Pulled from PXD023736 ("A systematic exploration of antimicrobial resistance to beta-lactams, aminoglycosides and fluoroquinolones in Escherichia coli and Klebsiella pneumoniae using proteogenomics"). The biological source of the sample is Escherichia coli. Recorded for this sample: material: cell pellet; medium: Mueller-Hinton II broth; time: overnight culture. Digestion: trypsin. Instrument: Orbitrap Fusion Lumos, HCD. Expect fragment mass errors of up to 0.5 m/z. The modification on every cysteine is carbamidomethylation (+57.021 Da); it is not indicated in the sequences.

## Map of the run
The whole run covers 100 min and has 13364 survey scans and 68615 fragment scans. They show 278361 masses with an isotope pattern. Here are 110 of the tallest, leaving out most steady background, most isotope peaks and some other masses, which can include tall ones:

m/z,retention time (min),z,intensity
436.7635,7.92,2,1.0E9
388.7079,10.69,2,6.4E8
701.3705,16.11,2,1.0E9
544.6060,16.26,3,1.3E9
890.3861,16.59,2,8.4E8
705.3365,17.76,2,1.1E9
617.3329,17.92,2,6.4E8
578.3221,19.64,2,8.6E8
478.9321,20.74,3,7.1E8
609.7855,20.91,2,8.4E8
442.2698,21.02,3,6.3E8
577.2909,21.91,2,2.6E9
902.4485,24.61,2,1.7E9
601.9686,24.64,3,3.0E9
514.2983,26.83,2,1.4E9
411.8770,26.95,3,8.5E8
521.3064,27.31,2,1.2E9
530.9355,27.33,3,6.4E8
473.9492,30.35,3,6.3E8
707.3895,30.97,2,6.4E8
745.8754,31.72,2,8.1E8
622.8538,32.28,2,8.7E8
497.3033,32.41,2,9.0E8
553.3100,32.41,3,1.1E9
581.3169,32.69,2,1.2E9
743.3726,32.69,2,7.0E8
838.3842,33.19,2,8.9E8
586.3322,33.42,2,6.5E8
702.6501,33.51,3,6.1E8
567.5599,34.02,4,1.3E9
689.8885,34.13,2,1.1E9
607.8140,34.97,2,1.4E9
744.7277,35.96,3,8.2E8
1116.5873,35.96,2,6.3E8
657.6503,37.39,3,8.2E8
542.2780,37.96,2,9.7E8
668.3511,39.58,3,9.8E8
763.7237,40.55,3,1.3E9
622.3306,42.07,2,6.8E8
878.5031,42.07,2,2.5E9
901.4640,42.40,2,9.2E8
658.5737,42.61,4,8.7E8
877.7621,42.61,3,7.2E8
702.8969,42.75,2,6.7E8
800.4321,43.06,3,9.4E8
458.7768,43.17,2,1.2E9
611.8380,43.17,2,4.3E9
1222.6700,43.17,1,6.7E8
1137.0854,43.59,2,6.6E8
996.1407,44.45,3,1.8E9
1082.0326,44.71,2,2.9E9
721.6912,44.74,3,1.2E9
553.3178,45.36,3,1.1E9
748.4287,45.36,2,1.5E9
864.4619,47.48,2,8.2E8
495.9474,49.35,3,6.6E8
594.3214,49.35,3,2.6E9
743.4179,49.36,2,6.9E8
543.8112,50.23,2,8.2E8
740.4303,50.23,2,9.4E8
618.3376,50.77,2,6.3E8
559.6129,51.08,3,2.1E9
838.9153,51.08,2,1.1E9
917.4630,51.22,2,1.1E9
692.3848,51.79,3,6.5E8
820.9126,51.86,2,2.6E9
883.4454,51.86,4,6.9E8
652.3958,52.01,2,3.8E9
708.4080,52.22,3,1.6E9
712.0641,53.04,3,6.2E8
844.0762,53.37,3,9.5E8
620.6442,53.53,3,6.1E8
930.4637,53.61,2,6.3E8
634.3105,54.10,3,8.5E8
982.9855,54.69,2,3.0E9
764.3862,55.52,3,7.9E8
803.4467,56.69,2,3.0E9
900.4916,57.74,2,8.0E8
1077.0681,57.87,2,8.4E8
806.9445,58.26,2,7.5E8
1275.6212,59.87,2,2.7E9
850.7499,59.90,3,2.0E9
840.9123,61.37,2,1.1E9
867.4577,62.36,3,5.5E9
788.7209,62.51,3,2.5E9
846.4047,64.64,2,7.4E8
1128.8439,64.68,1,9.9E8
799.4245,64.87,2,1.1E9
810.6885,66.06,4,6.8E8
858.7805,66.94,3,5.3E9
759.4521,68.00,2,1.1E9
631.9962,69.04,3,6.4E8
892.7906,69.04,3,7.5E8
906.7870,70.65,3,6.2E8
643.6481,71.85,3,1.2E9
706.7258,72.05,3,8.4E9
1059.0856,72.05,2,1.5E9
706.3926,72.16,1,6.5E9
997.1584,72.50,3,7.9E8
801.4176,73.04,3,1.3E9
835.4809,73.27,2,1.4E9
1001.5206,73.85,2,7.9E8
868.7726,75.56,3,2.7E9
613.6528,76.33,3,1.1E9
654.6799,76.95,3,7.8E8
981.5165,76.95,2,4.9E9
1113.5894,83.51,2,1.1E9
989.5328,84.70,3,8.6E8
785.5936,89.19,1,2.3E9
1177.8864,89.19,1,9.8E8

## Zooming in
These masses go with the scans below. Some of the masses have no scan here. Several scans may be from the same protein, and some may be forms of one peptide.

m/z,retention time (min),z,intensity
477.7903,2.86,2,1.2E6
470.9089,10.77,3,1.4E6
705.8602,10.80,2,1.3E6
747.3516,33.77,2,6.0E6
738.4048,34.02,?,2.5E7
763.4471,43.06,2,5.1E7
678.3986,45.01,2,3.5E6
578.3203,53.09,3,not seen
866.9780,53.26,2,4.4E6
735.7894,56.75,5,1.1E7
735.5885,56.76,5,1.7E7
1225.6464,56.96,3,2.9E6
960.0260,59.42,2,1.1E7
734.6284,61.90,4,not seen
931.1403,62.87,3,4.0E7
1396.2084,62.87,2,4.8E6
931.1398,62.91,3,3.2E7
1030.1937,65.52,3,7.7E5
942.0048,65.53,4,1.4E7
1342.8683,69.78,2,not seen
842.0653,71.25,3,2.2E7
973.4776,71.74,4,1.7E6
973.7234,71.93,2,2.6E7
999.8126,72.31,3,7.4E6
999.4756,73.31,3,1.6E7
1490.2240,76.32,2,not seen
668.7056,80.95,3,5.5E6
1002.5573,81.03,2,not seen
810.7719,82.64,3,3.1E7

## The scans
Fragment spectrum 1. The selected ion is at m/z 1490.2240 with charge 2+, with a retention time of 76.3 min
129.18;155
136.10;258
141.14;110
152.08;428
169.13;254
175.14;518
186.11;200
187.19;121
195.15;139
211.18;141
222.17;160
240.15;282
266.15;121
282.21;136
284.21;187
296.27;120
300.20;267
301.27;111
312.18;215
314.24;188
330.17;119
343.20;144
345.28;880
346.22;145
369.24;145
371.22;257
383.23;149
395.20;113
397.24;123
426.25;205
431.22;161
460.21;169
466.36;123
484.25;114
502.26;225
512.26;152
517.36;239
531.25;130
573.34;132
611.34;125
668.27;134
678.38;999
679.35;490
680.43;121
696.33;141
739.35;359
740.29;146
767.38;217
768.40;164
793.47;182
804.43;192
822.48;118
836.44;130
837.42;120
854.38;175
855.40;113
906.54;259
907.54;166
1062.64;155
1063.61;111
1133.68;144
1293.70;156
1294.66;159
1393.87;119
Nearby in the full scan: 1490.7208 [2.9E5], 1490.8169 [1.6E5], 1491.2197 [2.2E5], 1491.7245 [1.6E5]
Ranked matches:
1. APAMMAGHSLGEYSALVCAGVIDFADAVR 0.90
Fragment matches: Imm-Y 136.10, a2 141.14, b2 169.13, y1 175.14, b3-18 222.17, b3 240.15, a4 343.20, y3 345.28, b4 371.22, y4 460.21, b5-18 484.25, b5 502.26, y5 531.25, b6 573.34, y6 678.38, y6+i 679.35, a8 739.35, b8 767.38, y7 793.47, b9-18 836.44, b9 854.38, b9+i 855.40, y8 906.54, y8+i 907.54, y10 1062.64, y11 1133.68, y12 1293.70, y12+i 1294.66

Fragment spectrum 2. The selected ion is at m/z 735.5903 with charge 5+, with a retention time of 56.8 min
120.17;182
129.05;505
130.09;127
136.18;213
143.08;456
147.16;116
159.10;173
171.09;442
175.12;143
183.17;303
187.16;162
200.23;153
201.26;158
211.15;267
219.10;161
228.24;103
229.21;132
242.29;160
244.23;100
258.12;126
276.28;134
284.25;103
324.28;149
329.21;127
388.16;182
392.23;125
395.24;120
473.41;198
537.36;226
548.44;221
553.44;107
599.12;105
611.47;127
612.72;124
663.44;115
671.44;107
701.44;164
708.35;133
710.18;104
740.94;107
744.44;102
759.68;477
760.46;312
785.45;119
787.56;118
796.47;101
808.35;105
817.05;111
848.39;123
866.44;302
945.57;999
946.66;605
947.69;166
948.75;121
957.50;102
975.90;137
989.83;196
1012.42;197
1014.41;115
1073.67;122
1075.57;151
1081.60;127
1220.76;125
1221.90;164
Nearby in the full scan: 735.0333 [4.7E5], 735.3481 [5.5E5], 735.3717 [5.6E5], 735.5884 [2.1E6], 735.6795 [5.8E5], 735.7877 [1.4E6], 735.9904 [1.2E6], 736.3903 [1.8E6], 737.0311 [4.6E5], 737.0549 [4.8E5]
Ranked matches:
1. VAAGEPLLAQQHIEGHYQVDPSLFKPNADFLLR 0.90
Fragment matches: Imm-F 120.17, Imm-Y 136.18, a2 143.08, b2 171.09, y1 175.12, y3^2 201.26, b3 242.29, y8^2 473.41, y9^2 537.36, y4 548.44, y5 663.44, y13^2 759.68, y14^2 817.05, y7 848.39, y22^3 or y15^2 866.44, y8 945.57, y8+i 946.66, y9 1073.67, y10 1220.76

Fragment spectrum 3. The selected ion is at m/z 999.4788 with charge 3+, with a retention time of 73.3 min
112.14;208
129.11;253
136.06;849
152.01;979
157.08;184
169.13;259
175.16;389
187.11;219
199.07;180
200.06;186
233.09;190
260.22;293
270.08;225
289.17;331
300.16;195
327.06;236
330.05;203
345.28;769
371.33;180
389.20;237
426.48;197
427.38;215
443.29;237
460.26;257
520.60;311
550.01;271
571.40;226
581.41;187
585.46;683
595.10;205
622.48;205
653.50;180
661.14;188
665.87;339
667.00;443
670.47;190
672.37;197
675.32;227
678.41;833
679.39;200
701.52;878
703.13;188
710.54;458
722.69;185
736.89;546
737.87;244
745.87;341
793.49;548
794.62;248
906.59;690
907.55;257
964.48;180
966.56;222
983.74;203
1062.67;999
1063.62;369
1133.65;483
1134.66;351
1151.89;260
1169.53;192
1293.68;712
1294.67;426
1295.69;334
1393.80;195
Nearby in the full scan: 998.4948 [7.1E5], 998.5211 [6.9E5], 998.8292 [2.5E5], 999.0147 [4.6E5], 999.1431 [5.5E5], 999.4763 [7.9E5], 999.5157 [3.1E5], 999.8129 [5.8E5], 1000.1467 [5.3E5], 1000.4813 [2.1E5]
Ranked matches:
1. APAMM[Oxidation]AGHSLGEYSALVCAGVIDFADAVR via the M+1 peak 0.85
2. APAM[Oxidation]MAGHSLGEYSALVCAGVIDFADAVR via the M+1 peak 0.15
Fragment matches (best match): Imm-Y 136.06, y1-18 157.08, b2 169.13, y1 175.16, y3 345.28, b4 371.33, y4-17 443.29, y4 460.26, b12^2 585.46, b13^2 667.00, y6 678.41, y6+i 679.39, b14-18^2 701.52, b14^2 710.54, b15-18^2 736.89, b15^2 745.87, y7 793.49, y7+i 794.62, y8 906.59, y8+i 907.55, y10 1062.67, y11 1133.65, y11+i 1134.66, b12 1169.53, y12 1293.68, y12+i 1294.67

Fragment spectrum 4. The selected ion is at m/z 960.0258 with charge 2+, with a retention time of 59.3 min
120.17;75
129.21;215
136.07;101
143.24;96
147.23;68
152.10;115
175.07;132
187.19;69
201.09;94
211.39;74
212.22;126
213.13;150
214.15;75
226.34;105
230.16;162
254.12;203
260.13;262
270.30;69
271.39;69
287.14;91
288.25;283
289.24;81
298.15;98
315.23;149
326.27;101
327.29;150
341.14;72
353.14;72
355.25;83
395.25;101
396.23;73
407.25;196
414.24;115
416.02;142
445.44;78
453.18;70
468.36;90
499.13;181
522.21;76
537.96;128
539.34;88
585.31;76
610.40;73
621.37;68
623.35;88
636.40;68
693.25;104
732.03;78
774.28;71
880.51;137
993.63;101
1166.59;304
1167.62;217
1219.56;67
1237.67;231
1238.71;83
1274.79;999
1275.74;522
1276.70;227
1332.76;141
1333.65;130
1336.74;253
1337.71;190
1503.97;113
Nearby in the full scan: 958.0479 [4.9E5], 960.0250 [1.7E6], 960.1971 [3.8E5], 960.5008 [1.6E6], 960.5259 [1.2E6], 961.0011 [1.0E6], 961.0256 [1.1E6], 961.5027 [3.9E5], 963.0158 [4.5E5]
Ranked matches:
1. TWQTQPALLTASVALYR 0.99
Fragment matches: Imm-Y 136.07, y1 175.07, a2 260.13, b2-18 270.30, b2 288.25, b3 416.02, b4-18 499.13, y4 522.21, y5 621.37, y8 880.51, y9 993.63, y12 1274.79, y12+i 1275.74, y14 1503.97

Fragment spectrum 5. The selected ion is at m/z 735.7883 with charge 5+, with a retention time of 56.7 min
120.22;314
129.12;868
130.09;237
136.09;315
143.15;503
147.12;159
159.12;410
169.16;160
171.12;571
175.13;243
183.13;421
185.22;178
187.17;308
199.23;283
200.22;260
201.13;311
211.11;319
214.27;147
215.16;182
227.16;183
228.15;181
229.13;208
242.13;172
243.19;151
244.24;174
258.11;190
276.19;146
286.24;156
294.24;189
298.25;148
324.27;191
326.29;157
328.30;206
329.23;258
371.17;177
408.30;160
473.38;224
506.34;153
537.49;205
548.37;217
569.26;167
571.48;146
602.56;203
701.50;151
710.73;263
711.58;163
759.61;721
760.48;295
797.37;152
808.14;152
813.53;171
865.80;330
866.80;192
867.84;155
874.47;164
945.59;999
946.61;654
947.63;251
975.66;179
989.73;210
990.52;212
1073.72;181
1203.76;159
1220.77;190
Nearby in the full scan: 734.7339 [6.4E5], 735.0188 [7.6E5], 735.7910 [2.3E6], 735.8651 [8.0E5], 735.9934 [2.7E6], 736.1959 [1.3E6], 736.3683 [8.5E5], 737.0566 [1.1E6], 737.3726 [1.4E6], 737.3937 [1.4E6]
Ranked matches:
1. VAAGEPLLAQQHIEGHYQVDPSLFKPNADFLLR via the M+1 peak 0.70
2. other 0.30
Fragment matches: Imm-F 120.22, Imm-Y 136.09, a2 143.15, b2 171.12, y1 175.13, y3^2 201.13, b3 242.13, y8^2 473.38, y9^2 537.49, y4 548.37, y13^2 759.61, y8 945.59, y8+i 946.61, y9 1073.72, y10-17 1203.76, y10 1220.77

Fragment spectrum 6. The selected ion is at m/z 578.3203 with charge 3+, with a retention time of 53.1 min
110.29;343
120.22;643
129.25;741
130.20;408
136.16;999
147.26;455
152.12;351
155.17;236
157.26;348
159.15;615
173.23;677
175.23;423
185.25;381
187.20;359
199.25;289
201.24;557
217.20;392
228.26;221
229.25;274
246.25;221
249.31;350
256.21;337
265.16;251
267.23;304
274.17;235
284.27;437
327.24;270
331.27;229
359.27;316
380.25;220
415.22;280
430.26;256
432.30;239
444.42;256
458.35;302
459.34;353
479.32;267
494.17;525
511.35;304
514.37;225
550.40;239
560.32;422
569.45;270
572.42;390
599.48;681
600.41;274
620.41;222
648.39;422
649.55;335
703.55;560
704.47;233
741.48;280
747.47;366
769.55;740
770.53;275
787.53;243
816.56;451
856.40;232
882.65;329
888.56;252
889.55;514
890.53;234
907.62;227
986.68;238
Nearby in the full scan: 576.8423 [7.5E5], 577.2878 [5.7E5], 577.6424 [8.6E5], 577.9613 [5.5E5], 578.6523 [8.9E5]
Ranked matches:
1. VTDKFGVPWMINVVK 0.99
Fragment matches: Imm-F 120.22, y1 147.26, Imm-W 159.15, a2 173.23, b2 201.24, y2-18 228.26, y2-17 229.25, y2 246.25, y3-18 327.24, b4 444.42, y4 459.34, y8^2 494.17, y5 572.42, a6 620.41, b6 648.39, y6 703.55, y6+i 704.47, b7 747.47, y7 889.55, y7+i 890.53, y8 986.68

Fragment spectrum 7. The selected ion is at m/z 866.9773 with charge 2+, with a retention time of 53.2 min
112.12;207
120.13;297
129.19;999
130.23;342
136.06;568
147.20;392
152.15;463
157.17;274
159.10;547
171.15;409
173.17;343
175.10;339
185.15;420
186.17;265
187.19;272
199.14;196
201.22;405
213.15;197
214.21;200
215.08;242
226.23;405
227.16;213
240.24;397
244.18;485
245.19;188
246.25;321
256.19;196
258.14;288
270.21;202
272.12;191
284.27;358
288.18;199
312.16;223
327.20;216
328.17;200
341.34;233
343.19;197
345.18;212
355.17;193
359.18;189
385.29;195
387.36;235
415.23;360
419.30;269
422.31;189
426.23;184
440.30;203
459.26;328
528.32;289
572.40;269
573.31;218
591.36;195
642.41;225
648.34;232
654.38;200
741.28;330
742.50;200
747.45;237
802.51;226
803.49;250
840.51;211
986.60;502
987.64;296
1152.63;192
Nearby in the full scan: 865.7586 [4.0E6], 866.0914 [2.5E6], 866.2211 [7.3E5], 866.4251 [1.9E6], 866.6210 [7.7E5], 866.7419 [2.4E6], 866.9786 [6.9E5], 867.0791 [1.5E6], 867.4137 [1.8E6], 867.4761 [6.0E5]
The same neutral mass as scan 6, at another charge and at about the same time. Shared peaks include scan 6's b2, b6, b7, y1, y2, y4, y5 and y8.
Ranked matches:
1. VTDKFGVPWMINVVK 0.99
Fragment matches: Imm-F 120.13, y1-18 129.19, y1 147.20, Imm-W 159.10, a2 173.17, b2 201.22, y2 246.25, a3 288.18, y3-18 327.20, y3 345.18, b4-18 426.23, y4 459.26, y5 572.40, b5 591.36, b6 648.34, b7 747.45, y8 986.60, y8+i 987.64

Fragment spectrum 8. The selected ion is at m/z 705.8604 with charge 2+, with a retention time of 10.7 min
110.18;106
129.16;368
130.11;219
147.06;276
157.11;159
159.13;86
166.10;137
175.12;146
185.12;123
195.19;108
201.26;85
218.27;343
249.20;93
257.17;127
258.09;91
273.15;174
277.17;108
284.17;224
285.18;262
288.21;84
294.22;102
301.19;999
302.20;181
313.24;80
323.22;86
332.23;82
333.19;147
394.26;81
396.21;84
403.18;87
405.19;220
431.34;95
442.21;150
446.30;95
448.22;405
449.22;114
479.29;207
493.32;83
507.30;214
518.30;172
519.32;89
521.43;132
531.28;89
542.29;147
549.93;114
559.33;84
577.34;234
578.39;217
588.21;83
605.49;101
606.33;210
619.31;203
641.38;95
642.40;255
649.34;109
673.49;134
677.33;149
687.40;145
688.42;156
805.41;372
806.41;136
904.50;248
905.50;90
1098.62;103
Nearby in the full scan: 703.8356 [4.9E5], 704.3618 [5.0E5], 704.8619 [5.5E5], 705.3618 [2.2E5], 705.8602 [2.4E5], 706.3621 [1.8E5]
Ranked matches:
1. IAQGHVWTGQDAK 0.99
Fragment matches: Imm-H 110.18, y1-18 129.16, y1 147.06, a2 157.11, Imm-W 159.13, b2 185.12, y2 218.27, a3 285.18, y6-18^2 301.19, b3 313.24, y3 333.19, y7^2 403.18, a5 479.29, b5 507.30, y5 518.30, y9^2 521.43, y10^2 549.93, b6 606.33, y6 619.31, y12^2 649.34, y7 805.41, y7+i 806.41, y8 904.50, y8+i 905.50, y10 1098.62

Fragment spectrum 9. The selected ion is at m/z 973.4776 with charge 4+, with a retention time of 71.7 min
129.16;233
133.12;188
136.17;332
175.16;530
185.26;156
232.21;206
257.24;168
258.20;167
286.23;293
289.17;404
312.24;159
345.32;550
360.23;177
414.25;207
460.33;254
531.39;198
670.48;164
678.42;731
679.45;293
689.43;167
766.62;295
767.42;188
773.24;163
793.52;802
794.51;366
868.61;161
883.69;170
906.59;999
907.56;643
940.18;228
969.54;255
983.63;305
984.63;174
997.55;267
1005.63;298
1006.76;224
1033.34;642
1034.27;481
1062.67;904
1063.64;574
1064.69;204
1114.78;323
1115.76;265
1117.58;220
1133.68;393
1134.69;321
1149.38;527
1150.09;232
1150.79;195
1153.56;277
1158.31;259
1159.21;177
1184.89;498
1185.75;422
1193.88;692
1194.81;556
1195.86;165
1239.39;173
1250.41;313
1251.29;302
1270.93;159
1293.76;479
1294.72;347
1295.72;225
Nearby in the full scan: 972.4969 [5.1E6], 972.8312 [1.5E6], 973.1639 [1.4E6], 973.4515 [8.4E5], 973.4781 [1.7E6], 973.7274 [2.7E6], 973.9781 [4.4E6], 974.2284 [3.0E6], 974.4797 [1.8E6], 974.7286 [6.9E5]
Against scan 1, this peptide measures about 911.45 Da heavier. Recurring here: that scan's y4, y5, y6, y7, y8, y10, y11 and y12.
Ranked matches:
1. VWQQQGGKAPAMMAGHSLGEYSALVCAGVIDFADAVR 0.99
Fragment matches: Imm-Y 136.17, y1 175.16, y2-17 257.24, b2 286.23, y3 345.32, b3 414.25, y4 460.33, y5 531.39, b5 670.48, y6 678.42, y6+i 679.45, b20^3 689.43, y7 793.52, y7+i 794.51, b17^2 883.69, y8 906.59, y8+i 907.56, b18^2 940.18, b9 983.63, b9+i 984.63, y9 1005.63, y9+i 1006.76, b20^2 1033.34, y10 1062.67, b21^2 1114.78, y33^3 1117.58, y11 1133.68, y11+i 1134.69, b22-18^2 1149.38, b22^2 1158.31, b23-18^2 1184.89, b23^2 1193.88, b24^2 1250.41, y12 1293.76, y12+i 1294.72

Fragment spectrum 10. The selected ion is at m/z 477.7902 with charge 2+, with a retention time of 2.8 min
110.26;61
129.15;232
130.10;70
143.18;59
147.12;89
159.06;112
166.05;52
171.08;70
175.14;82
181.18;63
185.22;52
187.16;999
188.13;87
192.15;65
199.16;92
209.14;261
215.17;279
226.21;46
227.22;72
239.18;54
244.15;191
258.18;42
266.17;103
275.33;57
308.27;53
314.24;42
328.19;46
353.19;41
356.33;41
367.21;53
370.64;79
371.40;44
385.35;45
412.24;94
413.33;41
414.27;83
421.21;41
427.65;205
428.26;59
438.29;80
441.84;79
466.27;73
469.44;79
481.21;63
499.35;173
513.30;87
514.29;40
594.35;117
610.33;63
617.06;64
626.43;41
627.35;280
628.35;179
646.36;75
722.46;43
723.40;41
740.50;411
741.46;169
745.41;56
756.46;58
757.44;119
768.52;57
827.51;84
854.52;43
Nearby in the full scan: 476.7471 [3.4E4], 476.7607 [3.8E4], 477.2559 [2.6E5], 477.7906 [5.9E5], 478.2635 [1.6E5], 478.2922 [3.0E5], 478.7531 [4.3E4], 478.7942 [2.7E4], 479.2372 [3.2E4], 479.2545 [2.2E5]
Ranked matches:
1. TLINTHKK 0.99
Fragment matches: y1-18 129.15, y1 147.12, a2 187.16, b2 215.17, y2-17 258.18, y2 275.33, y5^2 314.24, b3 328.19, y3 412.24, a4 414.27, y4 513.30, y4+i 514.29, y5-17 610.33, y5 627.35, y6-18 722.46, y6 740.50, y6+i 741.46

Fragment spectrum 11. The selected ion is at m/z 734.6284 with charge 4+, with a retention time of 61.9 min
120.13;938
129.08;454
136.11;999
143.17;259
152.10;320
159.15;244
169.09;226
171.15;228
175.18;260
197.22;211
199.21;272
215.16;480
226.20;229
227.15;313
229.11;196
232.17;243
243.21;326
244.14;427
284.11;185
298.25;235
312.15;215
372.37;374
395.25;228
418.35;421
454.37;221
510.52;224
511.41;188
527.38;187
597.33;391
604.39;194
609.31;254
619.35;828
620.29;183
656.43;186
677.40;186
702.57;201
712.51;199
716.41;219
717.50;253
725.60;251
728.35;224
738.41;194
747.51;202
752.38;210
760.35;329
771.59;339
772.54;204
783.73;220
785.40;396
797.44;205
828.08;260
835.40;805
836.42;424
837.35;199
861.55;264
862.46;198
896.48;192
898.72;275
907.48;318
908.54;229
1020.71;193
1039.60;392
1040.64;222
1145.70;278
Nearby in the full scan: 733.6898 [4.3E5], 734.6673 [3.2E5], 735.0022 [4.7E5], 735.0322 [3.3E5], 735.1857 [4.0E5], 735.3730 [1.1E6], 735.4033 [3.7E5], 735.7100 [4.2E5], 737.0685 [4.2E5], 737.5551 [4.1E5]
Ranked matches:
1. IEEIDRLLGLEIGADDYICKPYSPR 0.99
Fragment matches: Imm-Y 136.11, y1 175.18, a2 215.16, b2 243.21, b3 372.37, y7^2 454.37, y5 619.35, y5+i 620.29, b13-18^2 717.50, b6-18 738.41, y6 747.51, y13^2 771.59, y14^2 828.08, y23^3 898.72, y7 907.48, y7+i 908.54, y8 1020.71, b9 1039.60, b9+i 1040.64

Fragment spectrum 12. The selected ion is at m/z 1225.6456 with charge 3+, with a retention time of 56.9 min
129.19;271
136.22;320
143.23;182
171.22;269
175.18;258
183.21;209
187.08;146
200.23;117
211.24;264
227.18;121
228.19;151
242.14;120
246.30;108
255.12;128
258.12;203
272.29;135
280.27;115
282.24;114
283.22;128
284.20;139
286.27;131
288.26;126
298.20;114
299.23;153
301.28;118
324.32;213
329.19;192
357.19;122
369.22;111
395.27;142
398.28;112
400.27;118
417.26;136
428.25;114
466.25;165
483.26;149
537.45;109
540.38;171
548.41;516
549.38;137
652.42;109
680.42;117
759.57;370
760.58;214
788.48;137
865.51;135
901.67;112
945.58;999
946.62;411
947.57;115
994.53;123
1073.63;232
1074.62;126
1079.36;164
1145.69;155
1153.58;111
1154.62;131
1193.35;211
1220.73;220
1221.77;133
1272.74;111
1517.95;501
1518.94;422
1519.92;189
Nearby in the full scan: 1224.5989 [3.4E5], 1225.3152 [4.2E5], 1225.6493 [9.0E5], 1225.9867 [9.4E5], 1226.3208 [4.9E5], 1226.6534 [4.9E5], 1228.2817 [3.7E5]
Ranked matches:
1. VAAGEPLLAQQHIEGHYQVDPSLFKPNADFLLR via the M+1 peak 0.90
Fragment matches: Imm-Y 136.22, a2 143.23, b2 171.22, y1 175.18, b3 242.14, y2 288.26, b4 299.23, a5 400.27, b5 428.25, y9^2 537.45, y4 548.41, y4+i 549.38, y13^2 759.57, y8 945.58, y8+i 946.62, y9 1073.63, y9+i 1074.62, b20^2 1079.36, y10 1220.73, y10+i 1221.77, y13 1517.95

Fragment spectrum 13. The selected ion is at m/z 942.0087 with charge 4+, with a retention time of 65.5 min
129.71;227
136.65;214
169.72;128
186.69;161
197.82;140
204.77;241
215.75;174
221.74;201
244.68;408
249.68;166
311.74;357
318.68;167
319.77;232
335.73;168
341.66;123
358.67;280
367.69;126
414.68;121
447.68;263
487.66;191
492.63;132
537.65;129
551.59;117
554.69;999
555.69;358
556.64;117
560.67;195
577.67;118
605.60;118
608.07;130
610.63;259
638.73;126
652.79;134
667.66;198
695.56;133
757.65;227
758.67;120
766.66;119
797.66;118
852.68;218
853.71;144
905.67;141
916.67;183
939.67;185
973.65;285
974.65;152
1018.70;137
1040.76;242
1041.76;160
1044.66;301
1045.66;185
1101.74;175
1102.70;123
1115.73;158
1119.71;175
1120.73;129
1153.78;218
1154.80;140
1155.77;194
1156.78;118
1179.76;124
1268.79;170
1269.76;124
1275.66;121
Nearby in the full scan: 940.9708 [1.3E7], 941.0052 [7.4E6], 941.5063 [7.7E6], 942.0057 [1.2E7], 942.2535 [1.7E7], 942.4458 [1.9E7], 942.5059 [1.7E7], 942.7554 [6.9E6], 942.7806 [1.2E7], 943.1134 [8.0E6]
Ranked matches:
1. SKTIATENAPAAIGPYVQGVDLGNMIITSGQIPVNPK 0.90
Fragment matches: b4^2 215.75, y5 554.69, y5+i 555.69, y11^2 577.67, y6 667.66, y8 852.68, y8+i 853.71, b9 916.67, y9 939.67, y10 1040.76, y10+i 1041.76, y11 1153.78, y11+i 1154.80, b12 1155.77, b12+i 1156.78, b13 1268.79, b13+i 1269.76

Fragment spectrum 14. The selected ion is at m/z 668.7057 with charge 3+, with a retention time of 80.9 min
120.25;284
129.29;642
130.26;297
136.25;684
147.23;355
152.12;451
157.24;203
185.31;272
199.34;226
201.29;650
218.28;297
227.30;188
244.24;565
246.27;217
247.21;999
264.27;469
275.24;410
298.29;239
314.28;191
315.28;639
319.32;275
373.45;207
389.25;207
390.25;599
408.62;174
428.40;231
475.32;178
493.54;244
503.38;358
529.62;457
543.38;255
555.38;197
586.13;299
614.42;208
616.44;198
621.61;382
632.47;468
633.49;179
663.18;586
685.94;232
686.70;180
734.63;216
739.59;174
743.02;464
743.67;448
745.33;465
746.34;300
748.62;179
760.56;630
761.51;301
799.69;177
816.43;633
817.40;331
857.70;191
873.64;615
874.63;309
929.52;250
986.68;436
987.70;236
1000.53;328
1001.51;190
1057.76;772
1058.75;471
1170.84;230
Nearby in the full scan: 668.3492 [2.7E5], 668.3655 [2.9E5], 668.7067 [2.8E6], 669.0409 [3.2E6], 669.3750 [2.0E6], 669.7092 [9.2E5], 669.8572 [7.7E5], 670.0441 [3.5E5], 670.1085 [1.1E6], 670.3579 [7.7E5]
Ranked matches:
1. QYDINEAIALLKELATAK 0.99
Fragment matches: Imm-Y 136.25, y1 147.23, y2 218.28, a2 264.27, y3 319.32, b3-18 389.25, y4 390.25, y5 503.38, y10^2 529.62, y11^2 586.13, b5-18 616.44, y12^2 621.61, y6 632.47, y6+i 633.49, precursor-18^3 663.18, y13^2 685.94, y14^2 743.02, y7 760.56, y7+i 761.51, y15^2 799.69, b7-18 816.43, b7-18+i 817.40, y8 873.64, y8+i 874.63, b8-18 or b17^2 929.52, y9 986.68, y9+i 987.70, y10 1057.76, y10+i 1058.75, y11 1170.84

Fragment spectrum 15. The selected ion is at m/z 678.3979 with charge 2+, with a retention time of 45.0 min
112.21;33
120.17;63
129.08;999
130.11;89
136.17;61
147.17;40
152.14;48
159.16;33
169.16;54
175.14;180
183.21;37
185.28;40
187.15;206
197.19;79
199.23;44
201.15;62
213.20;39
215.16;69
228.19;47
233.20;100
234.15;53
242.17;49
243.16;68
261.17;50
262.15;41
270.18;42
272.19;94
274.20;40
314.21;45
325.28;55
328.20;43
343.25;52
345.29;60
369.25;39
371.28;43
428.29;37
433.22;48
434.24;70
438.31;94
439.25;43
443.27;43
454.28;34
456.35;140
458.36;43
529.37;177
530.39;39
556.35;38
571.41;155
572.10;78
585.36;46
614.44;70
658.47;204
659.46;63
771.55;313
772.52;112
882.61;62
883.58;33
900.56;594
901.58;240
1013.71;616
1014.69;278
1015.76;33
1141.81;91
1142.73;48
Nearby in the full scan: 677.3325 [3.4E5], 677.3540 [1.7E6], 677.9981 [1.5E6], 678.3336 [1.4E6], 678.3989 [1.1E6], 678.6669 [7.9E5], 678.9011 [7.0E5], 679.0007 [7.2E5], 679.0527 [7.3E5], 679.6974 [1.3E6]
Ranked matches:
1. DVKIEIEAIAVR 0.50
2. DVKLEIEAIAVR 0.50
Fragment matches (best match): y1 175.14, a2 187.15, b2-18 197.19, b2 215.16, y2 274.20, b3-18 325.28, y3-17 328.20, b3 343.25, y3 345.29, a4 428.29, b4-18 438.31, b4 456.35, y4 458.36, y5 529.37, y5+i 530.39, y10^2 571.41, b5 585.36, y6 658.47, y6+i 659.46, y7 771.55, y7+i 772.52, y8-18 882.61, y8 900.56, y8+i 901.58, y9 1013.71, y9+i 1014.69, y10 1141.81, y10+i 1142.73

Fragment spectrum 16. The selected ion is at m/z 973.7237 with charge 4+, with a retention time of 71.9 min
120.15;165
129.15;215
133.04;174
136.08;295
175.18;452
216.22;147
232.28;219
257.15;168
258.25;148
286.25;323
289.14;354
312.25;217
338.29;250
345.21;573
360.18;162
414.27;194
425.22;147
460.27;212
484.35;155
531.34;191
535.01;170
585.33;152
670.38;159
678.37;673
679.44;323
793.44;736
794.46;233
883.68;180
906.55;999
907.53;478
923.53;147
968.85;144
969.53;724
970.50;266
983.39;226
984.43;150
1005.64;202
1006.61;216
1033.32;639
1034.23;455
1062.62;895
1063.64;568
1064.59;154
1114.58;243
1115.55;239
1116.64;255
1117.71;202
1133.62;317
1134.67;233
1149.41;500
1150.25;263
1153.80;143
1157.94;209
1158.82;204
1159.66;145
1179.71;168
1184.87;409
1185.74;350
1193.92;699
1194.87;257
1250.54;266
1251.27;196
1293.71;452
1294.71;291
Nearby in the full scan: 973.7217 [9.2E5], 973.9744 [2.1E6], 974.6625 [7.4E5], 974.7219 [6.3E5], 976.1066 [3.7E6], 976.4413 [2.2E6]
Ranked matches:
1. VWQQQGGKAPAMMAGHSLGEYSALVCAGVIDFADAVR via the M+1 peak 0.45
2. VWQQQ[Deamidated]GGKAPAMMAGHSLGEYSALVCAGVIDFADAVR 0.15
3. VWQQ[Deamidated]QGGKAPAMMAGHSLGEYSALVCAGVIDFADAVR 0.15
4. other 0.25
Fragment matches (best match): Imm-F 120.15, Imm-Y 136.08, y1 175.18, b2 286.25, y3 345.21, b3 414.27, y4 460.27, y5 531.34, b5 670.38, y6 678.37, y6+i 679.44, y7 793.44, y7+i 794.46, b17^2 883.68, y8 906.55, y8+i 907.53, y9 1005.64, b20^2 1033.32, y10 1062.62, b21^2 1114.58, y11-17 1116.64, y11-17+i 1117.71, y11 1133.62, b23^2 1193.92, b24^2 1250.54, y12 1293.71, y12+i 1294.71

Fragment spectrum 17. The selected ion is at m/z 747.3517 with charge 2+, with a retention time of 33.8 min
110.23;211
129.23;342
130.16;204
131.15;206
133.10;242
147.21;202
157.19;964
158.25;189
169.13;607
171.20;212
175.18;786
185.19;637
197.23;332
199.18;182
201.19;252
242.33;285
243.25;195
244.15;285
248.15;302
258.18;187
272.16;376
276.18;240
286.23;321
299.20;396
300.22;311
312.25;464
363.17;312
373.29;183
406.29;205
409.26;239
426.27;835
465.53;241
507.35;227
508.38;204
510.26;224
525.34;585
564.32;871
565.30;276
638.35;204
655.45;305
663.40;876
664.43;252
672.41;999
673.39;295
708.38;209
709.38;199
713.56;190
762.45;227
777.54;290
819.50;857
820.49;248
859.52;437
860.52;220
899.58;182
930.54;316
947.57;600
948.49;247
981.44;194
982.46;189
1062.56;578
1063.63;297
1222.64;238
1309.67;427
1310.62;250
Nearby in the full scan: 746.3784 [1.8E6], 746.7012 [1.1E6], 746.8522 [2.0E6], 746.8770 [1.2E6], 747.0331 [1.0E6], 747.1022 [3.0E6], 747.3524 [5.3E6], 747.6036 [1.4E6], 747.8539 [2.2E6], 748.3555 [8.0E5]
Ranked matches: unknown

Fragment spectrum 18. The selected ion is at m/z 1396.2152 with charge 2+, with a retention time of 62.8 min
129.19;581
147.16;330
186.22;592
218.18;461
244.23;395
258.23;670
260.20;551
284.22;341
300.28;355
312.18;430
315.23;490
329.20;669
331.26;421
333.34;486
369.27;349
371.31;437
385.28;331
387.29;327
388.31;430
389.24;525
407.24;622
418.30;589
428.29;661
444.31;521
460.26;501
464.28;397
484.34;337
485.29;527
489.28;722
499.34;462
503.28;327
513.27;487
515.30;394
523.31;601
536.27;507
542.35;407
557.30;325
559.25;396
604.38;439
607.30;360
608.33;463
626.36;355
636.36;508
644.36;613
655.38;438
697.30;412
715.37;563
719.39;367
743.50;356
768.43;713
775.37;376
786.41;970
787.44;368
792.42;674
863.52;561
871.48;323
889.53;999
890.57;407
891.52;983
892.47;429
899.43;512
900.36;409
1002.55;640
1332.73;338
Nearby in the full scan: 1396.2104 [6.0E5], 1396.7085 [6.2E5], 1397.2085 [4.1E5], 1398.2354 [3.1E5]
Ranked matches:
1. GKFMQEAVPEGTGAMAAIIGLDDASIAK 0.90
Fragment matches: y1-18 129.19, y1 147.16, b2 186.22, y2 218.18, b3-18 315.23, y3 331.26, b3 333.34, y4 418.30, b4 464.28, y5 489.28, y6 604.38, y7 719.39, b7-17 775.37, b7 792.42, y9 889.53, y9+i 890.57, b8 891.52, b8+i 892.47, y10 1002.55, b13 1332.73

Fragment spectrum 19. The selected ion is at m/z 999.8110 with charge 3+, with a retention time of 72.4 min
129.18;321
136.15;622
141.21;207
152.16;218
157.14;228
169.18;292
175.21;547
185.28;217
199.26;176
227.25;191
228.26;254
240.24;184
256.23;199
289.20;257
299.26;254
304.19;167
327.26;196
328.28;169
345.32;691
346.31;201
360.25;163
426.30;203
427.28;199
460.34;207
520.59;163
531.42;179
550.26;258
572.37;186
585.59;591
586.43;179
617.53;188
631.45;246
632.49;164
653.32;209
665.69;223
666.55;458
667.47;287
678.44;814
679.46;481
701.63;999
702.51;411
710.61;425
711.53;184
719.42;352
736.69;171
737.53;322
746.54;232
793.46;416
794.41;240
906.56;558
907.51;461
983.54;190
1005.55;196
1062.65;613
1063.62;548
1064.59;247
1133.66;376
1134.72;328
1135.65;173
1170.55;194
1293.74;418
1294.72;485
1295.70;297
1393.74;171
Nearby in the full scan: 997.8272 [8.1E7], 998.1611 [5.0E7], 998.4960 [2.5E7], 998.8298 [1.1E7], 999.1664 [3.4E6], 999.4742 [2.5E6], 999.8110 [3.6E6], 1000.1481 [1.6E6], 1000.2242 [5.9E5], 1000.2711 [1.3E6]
Ranked matches:
1. APAMM[Oxidation]AGHSLGEYSALVCAGVIDFADAVR via the M+2 peak 0.60
2. APAM[Oxidation]MAGHSLGEYSALVCAGVIDFADAVR via the M+2 peak 0.40
Fragment matches (best match): Imm-Y 136.15, a2 141.21, y1-18 157.14, b2 169.18, y1 175.21, b3 240.24, y2-18 256.23, y3-18 327.26, y3 345.32, y4 460.34, y5 531.42, b12^2 585.59, y6 678.44, b14-18^2 701.63, b14^2 710.61, y7 793.46, y7+i 794.41, y8 906.56, b10 983.54, y9 1005.55, y10 1062.65, y11 1133.66, y11+i 1134.72, y12 1293.74

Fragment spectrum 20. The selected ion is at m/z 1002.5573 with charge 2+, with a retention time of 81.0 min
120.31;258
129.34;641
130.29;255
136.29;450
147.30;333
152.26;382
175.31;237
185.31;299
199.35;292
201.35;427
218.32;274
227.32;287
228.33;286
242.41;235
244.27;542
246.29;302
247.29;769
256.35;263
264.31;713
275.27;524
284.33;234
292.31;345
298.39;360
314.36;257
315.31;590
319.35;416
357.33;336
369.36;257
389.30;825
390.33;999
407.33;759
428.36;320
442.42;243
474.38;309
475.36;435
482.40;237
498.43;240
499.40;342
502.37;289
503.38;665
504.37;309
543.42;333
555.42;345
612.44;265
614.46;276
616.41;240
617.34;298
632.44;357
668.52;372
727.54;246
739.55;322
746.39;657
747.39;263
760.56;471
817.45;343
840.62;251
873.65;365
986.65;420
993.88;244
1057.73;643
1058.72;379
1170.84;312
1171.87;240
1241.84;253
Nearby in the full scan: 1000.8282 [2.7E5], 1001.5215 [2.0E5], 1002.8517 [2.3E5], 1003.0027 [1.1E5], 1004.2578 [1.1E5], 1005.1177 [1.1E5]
The same neutral mass as scan 14, in a different charge state and at about the same time. Recurring here: that scan's y4, y5, y6, y7, y8, y9, y10 and y11.
Ranked matches:
1. QYDINEAIALLKELATAK 0.99
Fragment matches: Imm-Y 136.29, y1 147.30, y2 218.32, a2 264.31, b2 292.31, y3 319.35, b3-18 389.30, y4 390.33, b3 407.33, b4-18 502.37, y5 503.38, y12-18^2 612.44, y6-18 614.46, b5-18 616.41, b5-17 617.34, y6 632.44, b6-17 746.39, b6-17+i 747.39, y7 760.56, b7-17 817.45, y8 873.65, y9 986.65, precursor-18^2 993.88, y10 1057.73, y10+i 1058.72, y11 1170.84, y11+i 1171.87, y12 1241.84

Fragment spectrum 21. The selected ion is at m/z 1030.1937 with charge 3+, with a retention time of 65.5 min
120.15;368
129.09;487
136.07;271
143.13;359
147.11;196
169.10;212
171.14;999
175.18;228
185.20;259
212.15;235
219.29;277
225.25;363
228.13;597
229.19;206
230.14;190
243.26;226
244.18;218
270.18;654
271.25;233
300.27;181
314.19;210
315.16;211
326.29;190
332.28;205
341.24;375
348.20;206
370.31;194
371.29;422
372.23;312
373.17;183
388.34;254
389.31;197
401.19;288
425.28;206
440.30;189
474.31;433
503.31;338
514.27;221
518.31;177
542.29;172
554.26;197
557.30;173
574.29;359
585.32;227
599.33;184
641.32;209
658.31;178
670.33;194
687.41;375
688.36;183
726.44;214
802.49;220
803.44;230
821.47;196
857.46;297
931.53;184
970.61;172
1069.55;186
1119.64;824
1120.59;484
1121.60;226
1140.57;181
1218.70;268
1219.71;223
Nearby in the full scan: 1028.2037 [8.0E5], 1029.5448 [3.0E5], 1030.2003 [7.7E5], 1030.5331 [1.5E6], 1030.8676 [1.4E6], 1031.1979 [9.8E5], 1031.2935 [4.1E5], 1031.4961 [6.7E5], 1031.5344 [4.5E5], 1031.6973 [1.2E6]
Ranked matches:
1. VAVFTQGANAEAAKAAGAELVGMEDLADQIK 0.90
Fragment matches: Imm-F 120.15, y1-18 129.09, a2 143.13, y1 147.11, b2 171.14, b3 270.18, y3-18 370.31, y3-17 371.29, y3 388.34, y4 503.31, b5 518.31, y5-17 557.30, y5 574.29, y6 687.41, y6+i 688.36, y7 802.49, y16-18^2 821.47, y8 931.53, y10 1119.64, y10+i 1120.59, y11 1218.70, y11+i 1219.71

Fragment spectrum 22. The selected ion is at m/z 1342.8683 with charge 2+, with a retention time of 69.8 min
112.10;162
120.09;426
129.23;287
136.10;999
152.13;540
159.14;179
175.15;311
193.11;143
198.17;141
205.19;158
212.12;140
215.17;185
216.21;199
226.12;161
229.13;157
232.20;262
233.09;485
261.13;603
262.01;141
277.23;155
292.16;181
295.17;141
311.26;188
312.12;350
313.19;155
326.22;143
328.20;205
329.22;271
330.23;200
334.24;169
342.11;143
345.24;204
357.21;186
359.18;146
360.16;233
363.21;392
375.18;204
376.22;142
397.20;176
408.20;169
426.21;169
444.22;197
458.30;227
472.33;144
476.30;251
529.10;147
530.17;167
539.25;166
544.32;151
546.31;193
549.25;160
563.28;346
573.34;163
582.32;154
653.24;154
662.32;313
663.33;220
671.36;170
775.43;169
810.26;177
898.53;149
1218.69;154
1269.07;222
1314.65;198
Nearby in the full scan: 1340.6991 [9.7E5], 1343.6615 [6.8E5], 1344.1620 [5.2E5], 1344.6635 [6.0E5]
Ranked matches: no reliable match

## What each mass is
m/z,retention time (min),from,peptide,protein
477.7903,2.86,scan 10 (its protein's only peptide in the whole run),TLINTHKK,srlR (rests on one peptide)
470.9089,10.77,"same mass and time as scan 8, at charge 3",IAQGHVWTGQDAK,sppA
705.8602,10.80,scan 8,IAQGHVWTGQDAK,sppA
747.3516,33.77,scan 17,unknown,-
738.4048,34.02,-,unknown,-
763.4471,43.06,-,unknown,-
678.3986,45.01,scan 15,DVKIEIEAIAVR (I or L uncertain),ridA (or a close relative)
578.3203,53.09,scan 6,VTDKFGVPWMINVVK,yjdN
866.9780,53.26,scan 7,VTDKFGVPWMINVVK,yjdN
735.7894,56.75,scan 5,VAAGEPLLAQQHIEGHYQVDPSLFKPNADFLLR via the M+1 peak (uncertain),"lexA, if the peptide is right"
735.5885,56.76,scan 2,VAAGEPLLAQQHIEGHYQVDPSLFKPNADFLLR,lexA
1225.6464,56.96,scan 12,VAAGEPLLAQQHIEGHYQVDPSLFKPNADFLLR via the M+1 peak,lexA
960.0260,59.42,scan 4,TWQTQPALLTASVALYR,fabD
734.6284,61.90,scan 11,IEEIDRLLGLEIGADDYICKPYSPR,baeR
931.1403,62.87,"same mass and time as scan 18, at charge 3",GKFMQEAVPEGTGAMAAIIGLDDASIAK,fabD
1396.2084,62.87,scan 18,GKFMQEAVPEGTGAMAAIIGLDDASIAK,fabD
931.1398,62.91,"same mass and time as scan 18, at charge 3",GKFMQEAVPEGTGAMAAIIGLDDASIAK,fabD
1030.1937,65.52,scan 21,VAVFTQGANAEAAKAAGAELVGMEDLADQIK,rplA
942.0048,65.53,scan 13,SKTIATENAPAAIGPYVQGVDLGNMIITSGQIPVNPK,ridA
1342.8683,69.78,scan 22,unknown,-
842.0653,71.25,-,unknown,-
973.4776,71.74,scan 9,VWQQQGGKAPAMMAGHSLGEYSALVCAGVIDFADAVR,fabD
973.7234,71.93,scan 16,VWQQQGGKAPAMMAGHSLGEYSALVCAGVIDFADAVR via the M+1 peak (only a guess),"fabD, if the peptide is right"
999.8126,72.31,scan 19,APAMM[Oxidation]AGHSLGEYSALVCAGVIDFADAVR via the M+2 peak (site uncertain),fabD
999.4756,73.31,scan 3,APAMM[Oxidation]AGHSLGEYSALVCAGVIDFADAVR via the M+1 peak (site uncertain),fabD
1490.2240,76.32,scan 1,APAMMAGHSLGEYSALVCAGVIDFADAVR,fabD
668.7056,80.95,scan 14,QYDINEAIALLKELATAK,rplA
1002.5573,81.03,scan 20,QYDINEAIALLKELATAK,rplA
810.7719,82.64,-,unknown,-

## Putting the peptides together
- Scans 1, 3, 4, 9, 18 and 19: 4 peptides of Malonyl CoA-acyl carrier protein transacylase (fabD, P0AAI9). These scans cover residues 59-112 and 118-145 of its 309 residues. Scan 16 may belong here too.
- Scans 13 and 15: 2 peptides of 2-iminobutanoate/2-iminopropanoate deaminase (ridA, P0AF93). These scans cover residues 2-38 and 116-127 of its 128 residues. 1 of the peptides could also come from a close relative.
- Scans 14, 20 and 21: 2 peptides of Large ribosomal subunit protein uL1 (rplA, P0A7L2). These scans cover residues 20-37 and 75-105 of its 234 residues.